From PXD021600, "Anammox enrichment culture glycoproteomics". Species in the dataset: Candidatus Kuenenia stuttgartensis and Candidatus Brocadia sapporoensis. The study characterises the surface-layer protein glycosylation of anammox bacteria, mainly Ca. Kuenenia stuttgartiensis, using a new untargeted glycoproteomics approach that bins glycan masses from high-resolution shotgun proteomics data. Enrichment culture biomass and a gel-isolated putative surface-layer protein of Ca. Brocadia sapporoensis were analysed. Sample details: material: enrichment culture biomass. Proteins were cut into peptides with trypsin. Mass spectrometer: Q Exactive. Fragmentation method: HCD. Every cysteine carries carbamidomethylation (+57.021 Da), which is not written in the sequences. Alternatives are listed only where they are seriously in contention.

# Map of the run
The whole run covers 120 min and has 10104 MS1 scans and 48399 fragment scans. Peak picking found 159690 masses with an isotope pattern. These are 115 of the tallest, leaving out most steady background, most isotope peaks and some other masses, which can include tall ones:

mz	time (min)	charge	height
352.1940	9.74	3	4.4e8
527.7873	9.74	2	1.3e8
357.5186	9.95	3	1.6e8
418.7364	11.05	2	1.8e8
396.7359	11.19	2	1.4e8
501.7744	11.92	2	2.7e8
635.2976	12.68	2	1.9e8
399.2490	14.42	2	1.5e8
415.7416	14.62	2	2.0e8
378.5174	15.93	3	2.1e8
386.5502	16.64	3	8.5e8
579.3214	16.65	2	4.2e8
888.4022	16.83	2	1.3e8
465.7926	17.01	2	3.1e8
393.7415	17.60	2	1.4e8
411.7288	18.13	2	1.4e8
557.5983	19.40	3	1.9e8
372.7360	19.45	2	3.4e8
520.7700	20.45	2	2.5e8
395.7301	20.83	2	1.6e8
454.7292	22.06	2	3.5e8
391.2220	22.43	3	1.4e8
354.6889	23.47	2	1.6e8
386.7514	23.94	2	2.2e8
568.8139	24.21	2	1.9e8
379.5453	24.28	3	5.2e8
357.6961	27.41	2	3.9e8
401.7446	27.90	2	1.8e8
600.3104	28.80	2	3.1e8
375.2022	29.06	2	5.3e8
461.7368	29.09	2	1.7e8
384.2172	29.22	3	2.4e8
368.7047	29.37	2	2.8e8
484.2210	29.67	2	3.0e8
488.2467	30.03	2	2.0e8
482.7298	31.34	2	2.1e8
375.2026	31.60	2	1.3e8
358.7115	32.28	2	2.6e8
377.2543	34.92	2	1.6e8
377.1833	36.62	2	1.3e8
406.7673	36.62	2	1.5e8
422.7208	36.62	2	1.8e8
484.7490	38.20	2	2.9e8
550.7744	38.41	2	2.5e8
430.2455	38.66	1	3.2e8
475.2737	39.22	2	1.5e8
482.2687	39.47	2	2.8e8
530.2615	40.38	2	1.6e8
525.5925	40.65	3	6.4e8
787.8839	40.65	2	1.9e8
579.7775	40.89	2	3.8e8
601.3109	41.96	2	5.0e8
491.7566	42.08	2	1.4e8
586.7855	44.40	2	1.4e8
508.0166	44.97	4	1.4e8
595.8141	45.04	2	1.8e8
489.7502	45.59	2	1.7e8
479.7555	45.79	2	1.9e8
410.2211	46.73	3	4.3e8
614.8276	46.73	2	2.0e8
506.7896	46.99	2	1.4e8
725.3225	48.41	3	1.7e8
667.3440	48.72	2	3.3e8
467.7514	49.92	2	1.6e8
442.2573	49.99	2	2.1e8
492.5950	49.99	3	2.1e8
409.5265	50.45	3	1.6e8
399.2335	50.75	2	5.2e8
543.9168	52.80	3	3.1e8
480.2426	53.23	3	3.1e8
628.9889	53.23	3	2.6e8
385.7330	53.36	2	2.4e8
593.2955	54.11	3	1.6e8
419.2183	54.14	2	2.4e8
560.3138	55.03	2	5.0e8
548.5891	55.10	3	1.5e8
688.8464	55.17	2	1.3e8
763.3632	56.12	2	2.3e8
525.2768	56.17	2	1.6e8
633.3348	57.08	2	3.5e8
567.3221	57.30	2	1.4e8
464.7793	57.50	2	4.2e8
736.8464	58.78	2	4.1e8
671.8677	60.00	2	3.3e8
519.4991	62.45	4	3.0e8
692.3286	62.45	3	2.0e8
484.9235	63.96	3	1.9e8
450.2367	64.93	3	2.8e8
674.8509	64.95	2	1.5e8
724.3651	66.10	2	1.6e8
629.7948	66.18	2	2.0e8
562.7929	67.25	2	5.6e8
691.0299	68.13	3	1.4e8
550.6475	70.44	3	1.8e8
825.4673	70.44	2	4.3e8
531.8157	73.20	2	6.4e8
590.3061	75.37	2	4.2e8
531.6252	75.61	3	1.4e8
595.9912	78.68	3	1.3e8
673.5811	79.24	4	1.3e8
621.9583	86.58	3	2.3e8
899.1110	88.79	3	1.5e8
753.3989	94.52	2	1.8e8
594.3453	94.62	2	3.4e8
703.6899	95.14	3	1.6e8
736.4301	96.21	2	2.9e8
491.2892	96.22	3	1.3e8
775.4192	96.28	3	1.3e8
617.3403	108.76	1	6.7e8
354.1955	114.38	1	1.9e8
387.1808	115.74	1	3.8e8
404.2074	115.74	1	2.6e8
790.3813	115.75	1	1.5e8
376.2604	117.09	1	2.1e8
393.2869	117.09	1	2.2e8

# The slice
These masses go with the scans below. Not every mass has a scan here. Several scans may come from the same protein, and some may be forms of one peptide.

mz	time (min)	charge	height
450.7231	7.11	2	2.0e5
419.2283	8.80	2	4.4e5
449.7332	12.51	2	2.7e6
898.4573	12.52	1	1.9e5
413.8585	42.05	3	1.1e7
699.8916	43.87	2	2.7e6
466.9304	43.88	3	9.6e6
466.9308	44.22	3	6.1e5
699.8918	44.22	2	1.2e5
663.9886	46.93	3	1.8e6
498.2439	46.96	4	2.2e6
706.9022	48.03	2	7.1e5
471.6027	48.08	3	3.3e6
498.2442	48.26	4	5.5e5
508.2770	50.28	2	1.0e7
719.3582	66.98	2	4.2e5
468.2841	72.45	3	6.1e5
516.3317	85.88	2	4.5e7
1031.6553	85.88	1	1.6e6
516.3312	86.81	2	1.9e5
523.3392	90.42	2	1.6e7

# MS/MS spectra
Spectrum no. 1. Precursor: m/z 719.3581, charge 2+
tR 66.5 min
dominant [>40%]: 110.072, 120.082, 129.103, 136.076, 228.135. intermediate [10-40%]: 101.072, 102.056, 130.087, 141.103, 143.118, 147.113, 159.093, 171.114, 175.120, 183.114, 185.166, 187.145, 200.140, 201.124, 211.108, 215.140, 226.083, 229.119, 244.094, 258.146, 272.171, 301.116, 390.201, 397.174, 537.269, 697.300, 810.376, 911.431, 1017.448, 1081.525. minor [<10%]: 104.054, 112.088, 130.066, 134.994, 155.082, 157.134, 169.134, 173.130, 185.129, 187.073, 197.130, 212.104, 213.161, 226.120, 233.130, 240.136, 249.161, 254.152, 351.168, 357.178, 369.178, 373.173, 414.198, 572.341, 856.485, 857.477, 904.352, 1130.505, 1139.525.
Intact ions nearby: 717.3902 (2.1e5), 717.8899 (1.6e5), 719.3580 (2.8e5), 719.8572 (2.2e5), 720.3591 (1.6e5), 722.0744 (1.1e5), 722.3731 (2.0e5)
Labelled peaks: 102.056 [immonium E], 120.082 [immonium F], 129.103 [y1-18], 130.087 [y1-17], 147.113 [y1], 200.140 [a2], 211.108 [b2-17], 228.135 [b2], 258.146 [y2-18], 301.116 [internal-NEG], 357.178 [b3], 373.173 [y3-17], 390.201 [y3], 397.174 [b4-17], 414.198 [b4], 537.269 [y4], 697.300 [y5], 810.376 [y6], 911.431 [y7]
Candidates:
1) LNEGITICFNEK [very strong]

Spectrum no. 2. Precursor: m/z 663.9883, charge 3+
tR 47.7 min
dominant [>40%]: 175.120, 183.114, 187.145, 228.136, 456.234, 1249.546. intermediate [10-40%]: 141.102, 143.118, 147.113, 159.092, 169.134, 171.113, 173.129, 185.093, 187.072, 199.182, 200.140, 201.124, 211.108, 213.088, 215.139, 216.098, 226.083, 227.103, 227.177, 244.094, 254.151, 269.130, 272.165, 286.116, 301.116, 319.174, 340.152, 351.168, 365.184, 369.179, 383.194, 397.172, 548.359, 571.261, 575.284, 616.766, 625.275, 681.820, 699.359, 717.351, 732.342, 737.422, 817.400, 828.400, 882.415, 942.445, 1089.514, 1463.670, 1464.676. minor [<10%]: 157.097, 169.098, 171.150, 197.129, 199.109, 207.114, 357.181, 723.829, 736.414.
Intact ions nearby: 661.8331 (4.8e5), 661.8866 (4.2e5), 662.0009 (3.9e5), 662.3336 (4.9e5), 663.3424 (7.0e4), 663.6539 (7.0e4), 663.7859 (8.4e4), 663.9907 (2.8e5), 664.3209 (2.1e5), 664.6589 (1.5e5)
Relative to scan 1, this peptide measures about 552.24 Da heavier. Shared peaks include scan 1's b2 and b3. Moved by the same mass: scan 1's y1 to 699.359 (y6 here), y3 to 942.445 (y8 here), y4 to 1089.514 (y9 here), y5 to 1249.546 (y10 here), y7 to 1463.670 (y12 here).
Labelled peaks: 143.118 [internal-GI-28], 171.113 [internal-GI], 175.120 [y1], 187.072 [internal-EG], 187.145 [internal-IT-28], 197.129 [internal-IT-18], 200.140 [a2], 211.108 [b2-17], 215.139 [internal-IT], 216.098 [internal-NE-28], 226.083 [internal-NE-18], 228.136 [b2], 244.094 [internal-NE], 301.116 [internal-NEG], 319.174 [y3], 340.152 [b3-17], 357.181 [b3], 397.172 [b4-17], 456.234 [y4], 571.261 [y5], 616.766 [y10-17^2], 625.275 [y10^2], 681.820 [y11^2], 699.359 [y6], 723.829 [y12-17^2], 732.342 [y12^2], 817.400 [y14^2], 828.400 [y7], 942.445 [y8], 1089.514 [y9], 1249.546 [y10], 1463.670 [y12], 1464.676 [y12+i]
Candidates:
1) LNEGITICFNEKDHGSR [very strong]

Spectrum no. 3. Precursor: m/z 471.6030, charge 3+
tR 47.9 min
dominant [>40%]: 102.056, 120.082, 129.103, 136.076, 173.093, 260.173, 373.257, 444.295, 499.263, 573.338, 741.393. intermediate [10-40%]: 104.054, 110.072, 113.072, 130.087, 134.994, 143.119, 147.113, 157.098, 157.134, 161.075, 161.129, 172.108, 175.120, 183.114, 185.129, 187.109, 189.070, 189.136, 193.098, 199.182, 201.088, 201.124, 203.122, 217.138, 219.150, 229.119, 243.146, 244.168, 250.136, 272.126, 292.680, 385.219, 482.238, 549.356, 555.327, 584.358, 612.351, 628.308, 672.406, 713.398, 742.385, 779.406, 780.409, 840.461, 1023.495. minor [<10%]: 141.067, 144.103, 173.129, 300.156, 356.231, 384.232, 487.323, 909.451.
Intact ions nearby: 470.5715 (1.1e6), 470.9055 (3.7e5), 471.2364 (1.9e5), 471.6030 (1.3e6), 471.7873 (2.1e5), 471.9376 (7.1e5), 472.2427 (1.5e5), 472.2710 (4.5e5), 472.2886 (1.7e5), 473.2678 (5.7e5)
Labelled peaks: 102.056 [immonium E], 172.108 [y1-17], 189.136 [y1], 243.146 [y2-17], 250.136 [b4^2], 260.173 [y2], 300.156 [internal-VEA], 356.231 [y3-17], 373.257 [y3], 385.219 [internal-RDI], 444.295 [y4], 482.238 [b4-17], 499.263 [b4], 555.327 [y5-18], 573.338 [y5], 584.358 [a5], 612.351 [b5], 672.406 [y6], 713.398 [a6], 741.393 [b6], 840.461 [b7]
Candidates:
1) LNRDIEVEAIAR[+14.0157] [strong]

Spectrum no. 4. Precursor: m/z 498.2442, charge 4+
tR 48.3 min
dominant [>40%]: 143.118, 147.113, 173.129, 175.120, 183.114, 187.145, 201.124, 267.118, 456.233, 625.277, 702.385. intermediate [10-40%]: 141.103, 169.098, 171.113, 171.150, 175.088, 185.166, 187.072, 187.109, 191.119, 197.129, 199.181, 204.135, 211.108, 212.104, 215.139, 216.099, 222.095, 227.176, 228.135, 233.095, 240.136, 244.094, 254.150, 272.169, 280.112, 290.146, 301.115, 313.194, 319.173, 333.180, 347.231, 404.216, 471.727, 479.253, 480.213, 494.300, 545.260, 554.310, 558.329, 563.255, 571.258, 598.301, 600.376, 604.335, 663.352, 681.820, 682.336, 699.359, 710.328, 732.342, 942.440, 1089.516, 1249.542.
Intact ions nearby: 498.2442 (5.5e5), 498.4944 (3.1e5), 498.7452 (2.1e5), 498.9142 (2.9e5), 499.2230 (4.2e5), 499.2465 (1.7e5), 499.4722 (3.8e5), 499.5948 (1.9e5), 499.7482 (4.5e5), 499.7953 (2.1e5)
The same neutral mass as scan 2, in a different charge state. Shared peaks include scan 2's y5, y6, y8, y9, y10, y10^2, y11^2 and y12^2.
Labelled peaks: 175.120 [y1], 211.108 [b2-17], 228.135 [b2], 301.115 [internal-NEG], 319.173 [y3], 456.233 [y4], 471.727 [y8^2], 545.260 [y9^2], 571.258 [y5], 625.277 [y10^2], 681.820 [y11^2], 682.336 [y6-17], 699.359 [y6], 732.342 [y12^2], 942.440 [y8], 1089.516 [y9], 1249.542 [y10]
Candidates:
1) LNEGITICFNEKDHGSR [very strong]

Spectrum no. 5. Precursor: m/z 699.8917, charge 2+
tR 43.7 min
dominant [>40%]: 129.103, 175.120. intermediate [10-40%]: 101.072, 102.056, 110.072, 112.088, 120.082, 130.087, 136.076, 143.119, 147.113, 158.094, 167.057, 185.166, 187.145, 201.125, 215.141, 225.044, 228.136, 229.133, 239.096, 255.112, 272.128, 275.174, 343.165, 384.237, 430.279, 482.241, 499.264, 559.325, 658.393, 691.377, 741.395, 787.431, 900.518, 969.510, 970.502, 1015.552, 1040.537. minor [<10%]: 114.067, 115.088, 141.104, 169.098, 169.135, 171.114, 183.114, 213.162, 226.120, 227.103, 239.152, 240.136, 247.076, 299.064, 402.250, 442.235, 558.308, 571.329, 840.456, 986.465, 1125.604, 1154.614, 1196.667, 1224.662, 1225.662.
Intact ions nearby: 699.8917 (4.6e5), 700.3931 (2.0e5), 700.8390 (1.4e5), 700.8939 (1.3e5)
Compared with scan 3, the neutral mass is about 14.02 Da lighter. Shared peaks include scan 3's b4, b6 and b7. Shifted by that mass: that scan's y1 to 175.120, y4 to 430.279, y5 to 559.325, y6 to 658.393.
Labelled peaks: 102.056 [immonium E], 112.088 [immonium R-17], 158.094 [y1-17], 175.120 [y1], 228.136 [b2], 229.133 [y2-17], 384.237 [b3], 430.279 [y4], 482.241 [b4-17], 499.264 [b4], 559.325 [y5], 658.393 [y6], 691.377 [precursor-17^2], 741.395 [b6], 787.431 [y7], 840.456 [b7], 900.518 [y8], 969.510 [b8], 1015.552 [y9], 1040.537 [b9], 1154.614 [y10-17], 1196.667 [a11], 1224.662 [b11], 1225.662 [b11+i]
Candidates:
1) LNRDIEVEAIAR [very strong]

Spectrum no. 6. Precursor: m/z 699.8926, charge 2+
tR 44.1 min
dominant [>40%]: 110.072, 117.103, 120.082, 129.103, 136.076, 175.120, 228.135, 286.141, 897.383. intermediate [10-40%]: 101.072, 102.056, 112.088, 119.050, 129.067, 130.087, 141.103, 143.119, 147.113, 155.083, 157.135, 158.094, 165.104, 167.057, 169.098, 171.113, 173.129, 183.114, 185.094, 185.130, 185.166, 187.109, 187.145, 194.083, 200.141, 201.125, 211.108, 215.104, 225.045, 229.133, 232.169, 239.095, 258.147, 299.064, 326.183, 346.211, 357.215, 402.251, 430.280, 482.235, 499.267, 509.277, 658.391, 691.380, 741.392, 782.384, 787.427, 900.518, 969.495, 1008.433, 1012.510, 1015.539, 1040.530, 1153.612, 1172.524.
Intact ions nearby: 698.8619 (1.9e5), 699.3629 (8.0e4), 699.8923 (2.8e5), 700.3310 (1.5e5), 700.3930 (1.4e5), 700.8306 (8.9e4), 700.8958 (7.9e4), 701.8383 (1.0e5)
The same precursor as scan 5 and at about the same time. The peaks in common include that scan's b8, b9, y1, y4, y6, y7, y8 and y9.
Labelled peaks: 102.056 [immonium E], 112.088 [immonium R-17], 158.094 [y1-17], 175.120 [y1], 200.141 [a2], 211.108 [b2-17], 228.135 [b2], 229.133 [y2-17], 430.280 [y4], 482.235 [b4-17], 499.267 [b4], 658.391 [y6], 691.380 [precursor-17^2], 741.392 [b6], 787.427 [y7], 900.518 [y8], 969.495 [b8], 1015.539 [y9], 1040.530 [b9], 1153.612 [b10]
Candidates:
1) LNRDIEVEAIAR [very strong]

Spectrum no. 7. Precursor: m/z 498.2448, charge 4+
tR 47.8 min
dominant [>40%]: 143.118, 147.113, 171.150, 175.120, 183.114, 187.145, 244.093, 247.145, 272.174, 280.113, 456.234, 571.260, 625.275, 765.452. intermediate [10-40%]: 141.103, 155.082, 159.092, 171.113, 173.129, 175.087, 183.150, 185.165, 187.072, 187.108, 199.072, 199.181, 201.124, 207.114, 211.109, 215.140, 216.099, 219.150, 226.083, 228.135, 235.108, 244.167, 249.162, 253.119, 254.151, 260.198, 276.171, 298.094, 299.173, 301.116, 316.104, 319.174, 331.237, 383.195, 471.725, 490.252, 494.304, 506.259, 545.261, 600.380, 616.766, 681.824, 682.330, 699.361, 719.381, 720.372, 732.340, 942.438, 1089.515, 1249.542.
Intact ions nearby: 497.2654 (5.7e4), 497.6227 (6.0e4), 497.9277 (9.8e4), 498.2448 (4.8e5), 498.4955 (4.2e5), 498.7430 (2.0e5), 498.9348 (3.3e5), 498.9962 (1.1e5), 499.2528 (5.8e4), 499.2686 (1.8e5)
Same precursor as scan 4. Shared peaks include that scan's y8, y8^2, y9, y9^2, y10, y10^2, y11^2 and y12^2.
Labelled peaks: 175.120 [y1], 211.109 [b2-17], 228.135 [b2], 301.116 [internal-NEG], 319.174 [y3], 456.234 [y4], 471.725 [y8^2], 545.261 [y9^2], 571.260 [y5], 616.766 [y10-17^2], 625.275 [y10^2], 681.824 [y11^2], 682.330 [y6-17], 699.361 [y6], 732.340 [y12^2], 942.438 [y8], 1089.515 [y9], 1249.542 [y10]
Candidates:
1) LNEGITICFNEKDHGSR [very strong]

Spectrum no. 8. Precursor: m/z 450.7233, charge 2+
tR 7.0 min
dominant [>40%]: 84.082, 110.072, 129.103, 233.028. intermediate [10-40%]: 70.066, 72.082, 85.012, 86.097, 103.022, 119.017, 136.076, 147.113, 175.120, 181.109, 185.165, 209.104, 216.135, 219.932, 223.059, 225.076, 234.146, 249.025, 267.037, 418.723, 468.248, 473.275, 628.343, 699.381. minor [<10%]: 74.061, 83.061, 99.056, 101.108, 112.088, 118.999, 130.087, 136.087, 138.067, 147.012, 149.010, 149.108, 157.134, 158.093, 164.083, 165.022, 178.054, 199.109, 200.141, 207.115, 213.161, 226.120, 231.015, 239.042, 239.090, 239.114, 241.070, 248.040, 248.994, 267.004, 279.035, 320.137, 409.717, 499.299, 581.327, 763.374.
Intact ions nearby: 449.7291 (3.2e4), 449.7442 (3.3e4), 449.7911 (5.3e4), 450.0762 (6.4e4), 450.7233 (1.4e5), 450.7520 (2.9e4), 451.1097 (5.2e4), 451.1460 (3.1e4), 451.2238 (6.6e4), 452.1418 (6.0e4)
Labelled peaks: 86.097 [immonium L/I], 110.072 [immonium H], 112.088 [immonium R-17], 158.093 [y1-17], 175.120 [y1], 181.109 [a2], 209.104 [b2], 320.137 [b3-18], 418.723 [precursor-64^2], 499.299 [y5-64], 628.343 [y6-64], 699.381 [y7-64], 763.374 [y7]
Candidates:
1) HAEM[+15.9949]LAGR [strong]

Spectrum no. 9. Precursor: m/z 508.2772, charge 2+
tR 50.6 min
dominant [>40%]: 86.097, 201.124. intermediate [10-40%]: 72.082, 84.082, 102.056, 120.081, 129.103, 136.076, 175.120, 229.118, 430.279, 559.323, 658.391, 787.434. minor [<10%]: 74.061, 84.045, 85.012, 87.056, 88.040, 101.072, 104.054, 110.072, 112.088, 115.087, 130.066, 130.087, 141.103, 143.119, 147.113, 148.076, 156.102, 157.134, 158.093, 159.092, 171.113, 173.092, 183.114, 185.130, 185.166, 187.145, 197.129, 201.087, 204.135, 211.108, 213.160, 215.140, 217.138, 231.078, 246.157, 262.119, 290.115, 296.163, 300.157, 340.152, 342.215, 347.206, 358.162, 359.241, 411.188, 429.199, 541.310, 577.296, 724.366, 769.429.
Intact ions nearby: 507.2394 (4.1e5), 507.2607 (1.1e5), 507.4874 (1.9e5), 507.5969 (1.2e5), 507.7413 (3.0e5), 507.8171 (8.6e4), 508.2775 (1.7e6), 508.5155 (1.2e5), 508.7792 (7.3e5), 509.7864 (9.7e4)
Relative to scan 5, the neutral mass is about 383.23 Da lighter. Recurring here: that scan's y1, y4, y5, y6 and y7. Shifted by that mass: scan 5's b6 to 358.162 (b3 here).
Labelled peaks: 72.082 [immonium V], 84.045 [immonium E-18], 86.097 [immonium L/I], 88.040 [a1], 102.056 [immonium E], 112.088 [immonium R-17], 157.134 [internal-AI-28], 158.093 [y1-17], 173.092 [internal-EA-28], 175.120 [y1], 185.130 [internal-AI], 201.087 [internal-EA], 201.124 [a2], 211.108 [b2-18], 229.118 [b2], 246.157 [y2], 300.157 [internal-VEA], 340.152 [b3-18], 342.215 [y3-17], 358.162 [b3], 359.241 [y3], 429.199 [internal-EVEA], 430.279 [y4], 541.310 [y5-18], 559.323 [y5], 658.391 [y6], 769.429 [y7-18], 787.434 [y7]
Candidates:
1) DIEVEAIAR [very strong]

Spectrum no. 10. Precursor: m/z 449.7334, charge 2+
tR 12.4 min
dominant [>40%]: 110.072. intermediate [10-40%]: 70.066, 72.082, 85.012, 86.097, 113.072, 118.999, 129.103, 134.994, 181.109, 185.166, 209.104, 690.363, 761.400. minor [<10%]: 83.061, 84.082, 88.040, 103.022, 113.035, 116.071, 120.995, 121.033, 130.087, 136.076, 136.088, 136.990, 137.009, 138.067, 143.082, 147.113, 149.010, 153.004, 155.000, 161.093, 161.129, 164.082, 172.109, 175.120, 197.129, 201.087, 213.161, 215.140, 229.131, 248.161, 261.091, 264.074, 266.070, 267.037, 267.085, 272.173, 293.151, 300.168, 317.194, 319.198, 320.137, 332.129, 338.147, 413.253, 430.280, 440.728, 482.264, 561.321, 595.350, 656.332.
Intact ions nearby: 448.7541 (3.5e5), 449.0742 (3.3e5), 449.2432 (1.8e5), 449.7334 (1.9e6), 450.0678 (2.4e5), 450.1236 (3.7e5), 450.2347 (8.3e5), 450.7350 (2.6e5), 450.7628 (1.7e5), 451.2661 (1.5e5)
Labelled peaks: 86.097 [immonium L/I], 110.072 [immonium H], 172.109 [y1-17], 181.109 [a2], 201.087 [internal-AE], 209.104 [b2], 229.131 [y2-17], 261.091 [internal-EM], 300.168 [y3-17], 317.194 [y3], 320.137 [b3-18], 332.129 [internal-AEM], 338.147 [b3], 413.253 [y4-17], 430.280 [y4], 440.728 [precursor-18^2], 561.321 [y5], 690.363 [y6], 761.400 [y7]
Candidates:
1) HAEMLAGR[+14.0157] [strong]

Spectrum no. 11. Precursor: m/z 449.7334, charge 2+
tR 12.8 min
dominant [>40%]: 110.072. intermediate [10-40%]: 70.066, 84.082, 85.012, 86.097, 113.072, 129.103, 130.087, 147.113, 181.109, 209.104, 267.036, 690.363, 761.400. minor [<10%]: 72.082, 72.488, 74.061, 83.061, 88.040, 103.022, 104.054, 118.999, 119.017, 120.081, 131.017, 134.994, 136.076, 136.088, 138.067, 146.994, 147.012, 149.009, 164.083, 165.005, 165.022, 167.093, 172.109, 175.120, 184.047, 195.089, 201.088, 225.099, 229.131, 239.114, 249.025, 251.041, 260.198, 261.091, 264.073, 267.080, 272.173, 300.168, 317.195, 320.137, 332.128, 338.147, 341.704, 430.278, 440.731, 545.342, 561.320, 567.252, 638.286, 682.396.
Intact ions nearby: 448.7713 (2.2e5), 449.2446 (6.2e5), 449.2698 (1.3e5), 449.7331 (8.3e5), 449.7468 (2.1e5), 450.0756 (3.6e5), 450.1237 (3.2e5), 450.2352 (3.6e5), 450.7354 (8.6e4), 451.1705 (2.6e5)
Same precursor as scan 10 and at about the same time. The peaks in common include scan 10's b2, b3, y3, y4, y5, y6 and y7.
Labelled peaks: 86.097 [immonium L/I], 104.054 [immonium M], 110.072 [immonium H], 172.109 [y1-17], 181.109 [a2], 201.088 [internal-AE], 209.104 [b2], 229.131 [y2-17], 261.091 [internal-EM], 300.168 [y3-17], 317.195 [y3], 320.137 [b3-18], 332.128 [internal-AEM], 338.147 [b3], 430.278 [y4], 440.731 [precursor-18^2], 561.320 [y5], 690.363 [y6], 761.400 [y7]
Candidates:
1) HAEMLAGR[+14.0157] [strong]

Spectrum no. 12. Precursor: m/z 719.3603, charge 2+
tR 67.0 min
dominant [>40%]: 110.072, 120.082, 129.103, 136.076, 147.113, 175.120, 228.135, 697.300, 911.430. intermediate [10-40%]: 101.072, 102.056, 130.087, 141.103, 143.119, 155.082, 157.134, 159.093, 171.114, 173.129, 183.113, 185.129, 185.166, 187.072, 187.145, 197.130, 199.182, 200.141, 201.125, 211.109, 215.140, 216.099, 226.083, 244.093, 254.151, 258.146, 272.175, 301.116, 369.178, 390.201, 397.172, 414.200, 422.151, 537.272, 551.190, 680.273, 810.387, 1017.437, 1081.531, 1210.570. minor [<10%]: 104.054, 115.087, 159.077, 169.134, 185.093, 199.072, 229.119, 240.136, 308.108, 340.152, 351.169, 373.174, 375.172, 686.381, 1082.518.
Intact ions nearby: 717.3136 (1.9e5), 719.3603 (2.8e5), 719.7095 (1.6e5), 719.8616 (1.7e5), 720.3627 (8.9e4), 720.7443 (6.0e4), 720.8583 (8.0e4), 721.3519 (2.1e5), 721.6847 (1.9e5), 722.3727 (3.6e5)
Same precursor as scan 1. The peaks in common include that scan's b2, b4, y1, y3, y4, y5, y6 and y7.
Labelled peaks: 102.056 [immonium E], 120.082 [immonium F], 129.103 [y1-18], 130.087 [y1-17], 147.113 [y1], 200.141 [a2], 211.109 [b2-17], 228.135 [b2], 258.146 [y2-18], 301.116 [internal-NEG], 340.152 [b3-17], 373.174 [y3-17], 375.172 [internal-TIC], 390.201 [y3], 397.172 [b4-17], 414.200 [b4], 422.151 [internal-CFN], 537.272 [y4], 551.190 [internal-CFNE], 680.273 [y5-17], 697.300 [y5], 810.387 [y6], 911.430 [y7], 1081.531 [y9], 1210.570 [y10]
Candidates:
1) LNEGITICFNEK [very strong]

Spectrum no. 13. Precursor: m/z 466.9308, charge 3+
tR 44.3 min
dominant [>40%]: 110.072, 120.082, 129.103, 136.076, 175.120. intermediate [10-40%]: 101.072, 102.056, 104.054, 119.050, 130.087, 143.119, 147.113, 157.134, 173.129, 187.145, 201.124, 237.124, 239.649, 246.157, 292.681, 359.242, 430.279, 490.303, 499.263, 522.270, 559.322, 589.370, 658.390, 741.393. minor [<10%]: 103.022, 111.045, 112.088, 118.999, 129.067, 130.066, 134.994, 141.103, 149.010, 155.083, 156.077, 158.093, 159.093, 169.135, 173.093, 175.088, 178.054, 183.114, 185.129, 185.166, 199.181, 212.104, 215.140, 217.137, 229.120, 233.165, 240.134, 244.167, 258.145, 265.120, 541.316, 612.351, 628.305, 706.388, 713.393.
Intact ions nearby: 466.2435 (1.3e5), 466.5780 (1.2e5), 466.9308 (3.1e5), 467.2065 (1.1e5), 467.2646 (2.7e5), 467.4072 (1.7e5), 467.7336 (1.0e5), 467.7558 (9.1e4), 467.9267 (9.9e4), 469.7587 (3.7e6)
The same neutral mass as scan 6, at another charge and at about the same time. Recurring here: scan 6's b4, b6, y1, y4 and y6.
Labelled peaks: 102.056 [immonium E], 112.088 [immonium R-17], 158.093 [y1-17], 175.120 [y1], 246.157 [y2], 359.242 [y3], 430.279 [y4], 499.263 [b4], 541.316 [y5-18], 559.322 [y5], 612.351 [b5], 658.390 [y6], 713.393 [a6], 741.393 [b6]
Candidates:
1) LNRDIEVEAIAR [very strong]

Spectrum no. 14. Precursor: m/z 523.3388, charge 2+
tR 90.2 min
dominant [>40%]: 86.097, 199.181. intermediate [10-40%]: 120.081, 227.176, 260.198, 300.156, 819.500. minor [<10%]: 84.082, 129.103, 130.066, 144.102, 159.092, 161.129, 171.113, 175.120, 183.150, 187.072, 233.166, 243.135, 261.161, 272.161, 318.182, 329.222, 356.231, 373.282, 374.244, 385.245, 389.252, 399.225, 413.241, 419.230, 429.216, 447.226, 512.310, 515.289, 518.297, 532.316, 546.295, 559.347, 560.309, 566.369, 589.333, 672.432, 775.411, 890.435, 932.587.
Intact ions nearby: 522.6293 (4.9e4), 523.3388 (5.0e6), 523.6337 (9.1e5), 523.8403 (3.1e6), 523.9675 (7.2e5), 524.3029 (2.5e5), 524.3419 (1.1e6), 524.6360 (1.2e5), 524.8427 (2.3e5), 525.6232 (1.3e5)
Labelled peaks: no ion series assigned
Candidates: not identified

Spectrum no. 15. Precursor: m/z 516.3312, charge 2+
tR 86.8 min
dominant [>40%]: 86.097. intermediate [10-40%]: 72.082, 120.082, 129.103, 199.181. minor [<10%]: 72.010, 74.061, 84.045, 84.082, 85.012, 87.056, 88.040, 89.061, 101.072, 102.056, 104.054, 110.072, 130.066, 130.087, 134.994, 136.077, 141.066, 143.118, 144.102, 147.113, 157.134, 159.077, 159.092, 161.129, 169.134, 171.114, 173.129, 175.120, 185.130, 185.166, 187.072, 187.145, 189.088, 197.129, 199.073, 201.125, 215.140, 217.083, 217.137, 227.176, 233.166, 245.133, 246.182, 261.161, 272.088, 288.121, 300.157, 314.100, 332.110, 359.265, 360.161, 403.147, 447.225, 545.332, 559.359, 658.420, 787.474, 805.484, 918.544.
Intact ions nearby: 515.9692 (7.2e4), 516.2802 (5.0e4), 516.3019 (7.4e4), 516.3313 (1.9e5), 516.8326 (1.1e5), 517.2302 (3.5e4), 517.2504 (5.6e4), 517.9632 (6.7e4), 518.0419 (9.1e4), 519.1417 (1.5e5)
Labelled peaks: 72.082 [immonium V], 84.045 [immonium E-18], 84.082 [immonium K-17], 86.097 [immonium L/I], 102.056 [immonium E], 120.082 [immonium F], 129.103 [y1-18], 130.087 [y1-17], 143.118 [internal-LG-28], 147.113 [y1], 159.077 [internal-GE-28], 171.114 [internal-LG], 187.072 [internal-GE], 199.181 [a2], 227.176 [b2], 233.166 [internal-LF-28], 246.182 [y2], 261.161 [internal-LF], 300.157 [internal-LGE], 359.265 [y3], 447.225 [internal-FLGE], 545.332 [y5], 658.420 [y6], 787.474 [y7-18], 805.484 [y7]
Candidates:
1) ILFLGEIVK [very strong]

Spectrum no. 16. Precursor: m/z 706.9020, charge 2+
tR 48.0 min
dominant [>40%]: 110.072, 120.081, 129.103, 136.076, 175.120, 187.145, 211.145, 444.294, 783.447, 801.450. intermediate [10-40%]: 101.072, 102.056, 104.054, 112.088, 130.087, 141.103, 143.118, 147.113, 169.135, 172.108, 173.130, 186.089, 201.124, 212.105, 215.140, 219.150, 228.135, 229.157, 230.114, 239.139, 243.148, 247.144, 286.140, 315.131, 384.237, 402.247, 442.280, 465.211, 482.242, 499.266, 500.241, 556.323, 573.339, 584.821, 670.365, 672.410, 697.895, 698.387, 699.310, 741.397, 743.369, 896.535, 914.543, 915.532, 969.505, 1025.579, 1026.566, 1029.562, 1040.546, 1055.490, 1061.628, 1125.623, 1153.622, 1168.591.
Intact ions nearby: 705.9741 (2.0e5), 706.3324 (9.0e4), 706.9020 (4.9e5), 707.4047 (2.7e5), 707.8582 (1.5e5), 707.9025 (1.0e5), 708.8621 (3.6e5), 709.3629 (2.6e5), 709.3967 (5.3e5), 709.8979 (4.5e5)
The same neutral mass as scan 3, in a different charge state and at about the same time. The peaks in common include scan 3's b4, b6, y4, y5 and y6.
Labelled peaks: 102.056 [immonium E], 112.088 [immonium R-17], 172.108 [y1-17], 228.135 [b2], 243.148 [y2-17], 384.237 [b3], 444.294 [y4], 482.242 [b4-17], 499.266 [b4], 573.339 [y5], 584.821 [y10-17^2], 672.410 [y6], 697.895 [precursor-18^2], 698.387 [precursor-17^2], 741.397 [b6], 783.447 [y7-18], 801.450 [y7], 896.535 [y8-18], 914.543 [y8], 969.505 [b8], 1029.562 [y9], 1040.546 [b9], 1153.622 [b10]
Candidates:
1) LNRDIEVEAIAR[+14.0157] [moderate]

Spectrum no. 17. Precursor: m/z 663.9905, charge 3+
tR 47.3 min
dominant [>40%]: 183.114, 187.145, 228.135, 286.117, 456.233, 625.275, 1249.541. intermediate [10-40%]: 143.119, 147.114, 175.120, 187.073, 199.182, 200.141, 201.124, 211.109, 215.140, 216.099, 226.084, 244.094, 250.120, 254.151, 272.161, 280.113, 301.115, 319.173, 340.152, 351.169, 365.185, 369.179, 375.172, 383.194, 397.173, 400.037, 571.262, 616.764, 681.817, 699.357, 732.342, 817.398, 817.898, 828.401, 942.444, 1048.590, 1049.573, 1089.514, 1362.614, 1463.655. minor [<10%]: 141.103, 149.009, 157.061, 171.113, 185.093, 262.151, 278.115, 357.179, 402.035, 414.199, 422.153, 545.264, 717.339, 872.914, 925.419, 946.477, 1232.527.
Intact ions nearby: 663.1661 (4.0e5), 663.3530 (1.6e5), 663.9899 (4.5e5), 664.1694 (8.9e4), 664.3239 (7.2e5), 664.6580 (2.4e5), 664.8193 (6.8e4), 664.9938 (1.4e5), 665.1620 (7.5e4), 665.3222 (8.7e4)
Same neutral mass as scan 7, in a different charge state and at about the same time. Shared peaks include that scan's y6, y8, y9, y9^2, y10, y10^2, y11^2 and y12^2.
Labelled peaks: 143.119 [internal-GI-28], 171.113 [internal-GI], 175.120 [y1], 187.073 [internal-EG], 187.145 [internal-IT-28], 200.141 [a2], 211.109 [b2-17], 215.140 [internal-IT], 216.099 [internal-NE-28], 226.084 [internal-NE-18], 228.135 [b2], 244.094 [internal-NE], 254.151 [internal-GIT-18], 262.151 [y2], 272.161 [internal-GIT], 301.115 [internal-NEG], 319.173 [y3], 340.152 [b3-17], 357.179 [b3], 375.172 [internal-TIC], 397.173 [b4-17], 414.199 [b4], 422.153 [internal-CFN], 456.233 [y4], 545.264 [y9^2], 571.262 [y5], 616.764 [y10-17^2], 625.275 [y10^2], 681.817 [y11^2], 699.357 [y6], 732.342 [y12^2], 817.398 [y14^2], 817.898 [y14^2+i], 828.401 [y7], 872.914 [y15-18^2], 925.419 [y8-17], 942.444 [y8], 1089.514 [y9], 1232.527 [y10-17], 1249.541 [y10], 1362.614 [y11]
Candidates:
1) LNEGITICFNEKDHGSR [very strong]

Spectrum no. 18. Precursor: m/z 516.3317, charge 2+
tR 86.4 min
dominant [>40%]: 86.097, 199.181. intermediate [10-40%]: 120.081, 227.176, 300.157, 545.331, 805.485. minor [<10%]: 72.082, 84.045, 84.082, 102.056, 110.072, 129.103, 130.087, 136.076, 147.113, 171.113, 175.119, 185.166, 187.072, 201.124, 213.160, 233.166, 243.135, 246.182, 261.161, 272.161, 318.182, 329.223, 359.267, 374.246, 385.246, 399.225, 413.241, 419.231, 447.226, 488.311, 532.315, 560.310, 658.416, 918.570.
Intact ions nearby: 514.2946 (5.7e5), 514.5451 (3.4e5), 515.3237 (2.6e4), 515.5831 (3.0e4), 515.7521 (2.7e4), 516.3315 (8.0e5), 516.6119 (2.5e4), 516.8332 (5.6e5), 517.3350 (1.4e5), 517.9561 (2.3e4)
Same precursor as scan 15 and at about the same time. Shared peaks include scan 15's b2, y1, y2, y3, y5, y6 and y7.
Labelled peaks: 72.082 [immonium V], 84.045 [immonium E-18], 84.082 [immonium K-17], 86.097 [immonium L/I], 102.056 [immonium E], 120.081 [immonium F], 129.103 [y1-18], 130.087 [y1-17], 147.113 [y1], 171.113 [internal-LG], 185.166 [internal-IV-28], 187.072 [internal-GE], 199.181 [a2], 213.160 [internal-IV], 227.176 [b2], 233.166 [internal-LF-28], 243.135 [internal-EI], 246.182 [y2], 261.161 [internal-LF], 300.157 [internal-LGE], 318.182 [internal-FLG], 359.267 [y3], 374.246 [b3], 399.225 [internal-GEIV], 413.241 [internal-LGEI], 447.226 [internal-FLGE], 488.311 [y4], 545.331 [y5], 658.416 [y6], 805.485 [y7], 918.570 [y8]
Candidates:
1) ILFLGEIVK [very strong]

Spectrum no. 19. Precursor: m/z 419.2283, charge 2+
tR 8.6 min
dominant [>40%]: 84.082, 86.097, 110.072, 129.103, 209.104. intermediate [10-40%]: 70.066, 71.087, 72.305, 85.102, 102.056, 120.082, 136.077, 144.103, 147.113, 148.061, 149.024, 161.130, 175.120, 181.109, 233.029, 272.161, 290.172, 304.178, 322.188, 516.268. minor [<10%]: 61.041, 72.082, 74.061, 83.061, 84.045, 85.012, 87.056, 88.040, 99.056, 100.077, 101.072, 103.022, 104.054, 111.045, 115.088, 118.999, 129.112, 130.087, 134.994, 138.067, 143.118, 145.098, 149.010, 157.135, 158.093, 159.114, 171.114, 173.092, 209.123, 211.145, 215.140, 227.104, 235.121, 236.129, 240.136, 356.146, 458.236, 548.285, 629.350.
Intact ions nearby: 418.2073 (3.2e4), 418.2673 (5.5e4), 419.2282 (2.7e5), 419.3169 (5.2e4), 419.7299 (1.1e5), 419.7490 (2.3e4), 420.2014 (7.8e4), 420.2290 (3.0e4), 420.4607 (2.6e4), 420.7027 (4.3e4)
Labelled peaks: 70.066 [immonium P], 84.045 [immonium E-18], 84.082 [immonium K-17], 86.097 [immonium L/I], 102.056 [immonium E], 110.072 [immonium H], 129.103 [y1-18], 130.087 [y1-17], 147.113 [y1], 181.109 [a2], 209.104 [b2], 211.145 [internal-LP], 227.104 [internal-PE], 272.161 [y2-18], 290.172 [y2], 304.178 [b3-18], 322.188 [b3], 516.268 [y4], 548.285 [b5], 629.350 [y5]
Candidates:
1) HALPEE[+14.0157]K [strong]

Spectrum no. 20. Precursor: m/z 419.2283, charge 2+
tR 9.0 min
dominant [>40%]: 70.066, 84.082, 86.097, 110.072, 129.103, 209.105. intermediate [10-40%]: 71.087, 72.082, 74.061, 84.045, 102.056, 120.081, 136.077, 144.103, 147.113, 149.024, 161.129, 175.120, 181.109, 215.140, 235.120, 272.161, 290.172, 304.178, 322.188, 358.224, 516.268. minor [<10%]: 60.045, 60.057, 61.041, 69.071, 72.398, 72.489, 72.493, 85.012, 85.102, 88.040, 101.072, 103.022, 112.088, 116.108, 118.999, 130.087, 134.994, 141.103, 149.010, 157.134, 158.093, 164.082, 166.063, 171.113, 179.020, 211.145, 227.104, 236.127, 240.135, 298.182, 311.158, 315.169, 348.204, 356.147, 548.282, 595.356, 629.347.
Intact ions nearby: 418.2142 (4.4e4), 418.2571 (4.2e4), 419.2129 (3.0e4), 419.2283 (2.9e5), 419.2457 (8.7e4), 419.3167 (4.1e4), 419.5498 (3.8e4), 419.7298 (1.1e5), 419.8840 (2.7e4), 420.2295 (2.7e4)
Same precursor as scan 19 and at about the same time. Recurring here: scan 19's b2, b3, b5, y1, y2, y4 and y5.
Labelled peaks: 70.066 [immonium P], 84.045 [immonium E-18], 84.082 [immonium K-17], 86.097 [immonium L/I], 102.056 [immonium E], 110.072 [immonium H], 129.103 [y1-18], 130.087 [y1-17], 147.113 [y1], 181.109 [a2], 209.105 [b2], 211.145 [internal-LP], 227.104 [internal-PE], 272.161 [y2-18], 290.172 [y2], 304.178 [b3-18], 322.188 [b3], 516.268 [y4], 548.282 [b5], 629.347 [y5]
Candidates:
1) HALPEE[+14.0157]K [strong]

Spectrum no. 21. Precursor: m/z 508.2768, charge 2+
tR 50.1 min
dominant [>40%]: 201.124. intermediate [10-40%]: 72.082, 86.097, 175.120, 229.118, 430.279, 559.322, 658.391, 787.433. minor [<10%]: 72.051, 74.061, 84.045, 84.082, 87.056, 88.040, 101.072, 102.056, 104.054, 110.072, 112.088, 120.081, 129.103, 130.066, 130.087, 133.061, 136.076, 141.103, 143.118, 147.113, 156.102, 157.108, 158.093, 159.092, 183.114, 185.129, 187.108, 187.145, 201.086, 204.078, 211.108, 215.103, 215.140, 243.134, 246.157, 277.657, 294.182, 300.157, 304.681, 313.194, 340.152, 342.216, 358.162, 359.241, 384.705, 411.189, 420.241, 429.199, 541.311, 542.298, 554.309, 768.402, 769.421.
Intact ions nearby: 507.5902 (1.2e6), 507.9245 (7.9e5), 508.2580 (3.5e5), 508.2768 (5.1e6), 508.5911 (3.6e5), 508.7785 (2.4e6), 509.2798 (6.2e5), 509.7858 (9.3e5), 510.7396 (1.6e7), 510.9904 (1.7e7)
The same precursor as scan 9 and at about the same time. Shared peaks include scan 9's b3, y1, y2, y3, y4, y5, y6 and y7.
Labelled peaks: 72.082 [immonium V], 84.045 [immonium E-18], 86.097 [immonium L/I], 88.040 [a1], 102.056 [immonium E], 112.088 [immonium R-17], 157.108 [y1-18], 158.093 [y1-17], 175.120 [y1], 185.129 [internal-AI], 201.086 [internal-EA], 201.124 [a2], 211.108 [b2-18], 215.140 [internal-IE-28], 229.118 [b2], 243.134 [internal-IE], 246.157 [y2], 300.157 [internal-VEA], 340.152 [b3-18], 342.216 [y3-17], 358.162 [b3], 359.241 [y3], 429.199 [internal-EVEA], 430.279 [y4], 541.311 [y5-18], 542.298 [y5-17], 559.322 [y5], 658.391 [y6], 769.421 [y7-18], 787.433 [y7]
Candidates:
1) DIEVEAIAR [very strong]

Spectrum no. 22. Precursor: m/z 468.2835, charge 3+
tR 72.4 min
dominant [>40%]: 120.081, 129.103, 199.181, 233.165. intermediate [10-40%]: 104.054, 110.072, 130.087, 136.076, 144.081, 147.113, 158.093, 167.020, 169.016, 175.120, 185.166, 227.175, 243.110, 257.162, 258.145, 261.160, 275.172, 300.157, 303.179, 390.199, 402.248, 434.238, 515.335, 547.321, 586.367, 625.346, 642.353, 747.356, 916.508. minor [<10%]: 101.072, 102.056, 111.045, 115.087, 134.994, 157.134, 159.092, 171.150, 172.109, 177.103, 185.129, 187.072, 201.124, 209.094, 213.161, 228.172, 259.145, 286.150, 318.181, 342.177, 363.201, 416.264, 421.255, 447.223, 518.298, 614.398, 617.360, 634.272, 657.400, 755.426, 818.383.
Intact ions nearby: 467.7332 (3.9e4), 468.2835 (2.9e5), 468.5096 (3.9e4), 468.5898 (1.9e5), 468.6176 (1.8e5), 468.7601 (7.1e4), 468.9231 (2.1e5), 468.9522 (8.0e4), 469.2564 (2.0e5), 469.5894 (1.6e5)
Against scan 18, the neutral mass is about 371.18 Da heavier. Recurring here: scan 18's b2 and y1. Moved by the same mass: that scan's y2 to 617.360 (y5 here), y5 to 916.508 (y8 here).
Labelled peaks: 101.072 [immonium Q], 102.056 [immonium E], 120.081 [immonium F], 129.103 [y1-18], 130.087 [y1-17], 147.113 [y1], 199.181 [a2], 227.175 [b2], 257.162 [y2-18], 258.145 [y2-17], 275.172 [y2], 300.157 [internal-LGE], 318.181 [internal-FLG], 390.199 [y3], 447.223 [internal-FLGE], 518.298 [y4], 617.360 [y5], 916.508 [y8]
Candidates:
1) ILFLGEIVKN[+0.9840]QK [very strong]

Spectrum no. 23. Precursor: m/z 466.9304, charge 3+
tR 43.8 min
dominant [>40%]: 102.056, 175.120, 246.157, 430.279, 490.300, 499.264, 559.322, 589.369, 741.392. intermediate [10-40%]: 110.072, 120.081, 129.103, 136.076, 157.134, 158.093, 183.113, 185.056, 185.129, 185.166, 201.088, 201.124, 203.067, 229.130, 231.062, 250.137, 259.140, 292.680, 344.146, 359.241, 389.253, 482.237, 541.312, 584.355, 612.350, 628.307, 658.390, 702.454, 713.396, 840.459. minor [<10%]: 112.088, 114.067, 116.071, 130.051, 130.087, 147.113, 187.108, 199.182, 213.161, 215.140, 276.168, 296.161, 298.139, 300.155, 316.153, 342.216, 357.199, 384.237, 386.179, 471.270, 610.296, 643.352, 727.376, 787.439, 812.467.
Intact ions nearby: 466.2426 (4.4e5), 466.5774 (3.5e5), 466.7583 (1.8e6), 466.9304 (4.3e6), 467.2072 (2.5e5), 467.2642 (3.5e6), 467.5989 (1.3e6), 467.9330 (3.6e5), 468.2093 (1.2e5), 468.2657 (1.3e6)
Same neutral mass as scan 5, in a different charge state and at about the same time. The peaks in common include scan 5's b4, b6, b7, y1, y4, y5, y6 and y7.
Labelled peaks: 102.056 [immonium E], 112.088 [immonium R-17], 157.134 [internal-AI-28], 158.093 [y1-17], 175.120 [y1], 185.129 [internal-AI], 201.088 [internal-EA], 229.130 [y2-17], 246.157 [y2], 250.137 [b4^2], 300.155 [internal-VEA], 342.216 [y3-17], 359.241 [y3], 384.237 [b3], 386.179 [internal-NRD], 430.279 [y4], 471.270 [a4], 482.237 [b4-17], 499.264 [b4], 541.312 [y5-18], 559.322 [y5], 584.355 [a5], 612.350 [b5], 643.352 [y11^2], 658.390 [y6], 713.396 [a6], 741.392 [b6], 787.439 [y7], 812.467 [a7], 840.459 [b7]
Candidates:
1) LNRDIEVEAIAR [very strong]

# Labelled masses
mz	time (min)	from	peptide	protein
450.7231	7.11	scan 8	HAEM[+15.9949]LAGR	bfr
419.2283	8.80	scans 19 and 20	HALPEE[+14.0157]K	bfr
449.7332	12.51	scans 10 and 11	HAEMLAGR[+14.0157]	bfr
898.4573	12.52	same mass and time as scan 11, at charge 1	HAEMLAGR[+14.0157]	bfr
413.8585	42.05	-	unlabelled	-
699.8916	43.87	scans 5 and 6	LNRDIEVEAIAR	bfr
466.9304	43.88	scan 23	LNRDIEVEAIAR	bfr
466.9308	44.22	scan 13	LNRDIEVEAIAR	bfr
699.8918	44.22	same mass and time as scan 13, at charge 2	LNRDIEVEAIAR	bfr
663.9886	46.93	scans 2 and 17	LNEGITICFNEKDHGSR	bfr
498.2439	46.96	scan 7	LNEGITICFNEKDHGSR	bfr
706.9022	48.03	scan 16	LNRDIEVEAIAR[+14.0157] (uncertain)	bfr, if the peptide is right
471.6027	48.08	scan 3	LNRDIEVEAIAR[+14.0157]	bfr
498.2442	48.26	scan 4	LNEGITICFNEKDHGSR	bfr
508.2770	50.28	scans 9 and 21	DIEVEAIAR	bfr
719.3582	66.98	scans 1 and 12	LNEGITICFNEK	bfr
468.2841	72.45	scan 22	ILFLGEIVKN[+0.9840]QK	bfr
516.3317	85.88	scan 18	ILFLGEIVK	bfr
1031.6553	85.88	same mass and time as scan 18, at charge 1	ILFLGEIVK	bfr
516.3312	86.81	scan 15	ILFLGEIVK	bfr
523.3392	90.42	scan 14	unlabelled	-

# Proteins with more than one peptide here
- Scans 1, 2, 3, 4, 5, 6, 7, 8, 9, 10, 11, 12, 13, 15, 17, 18, 19, 20, 21, 22 and 23: 8 peptides of Bacterioferritin (bfr, Q1Q315, Kuenenia stuttgartiensis). These scans cover residues 55-81 and 91-119 of its 156 residues. Scan 16 may belong here too.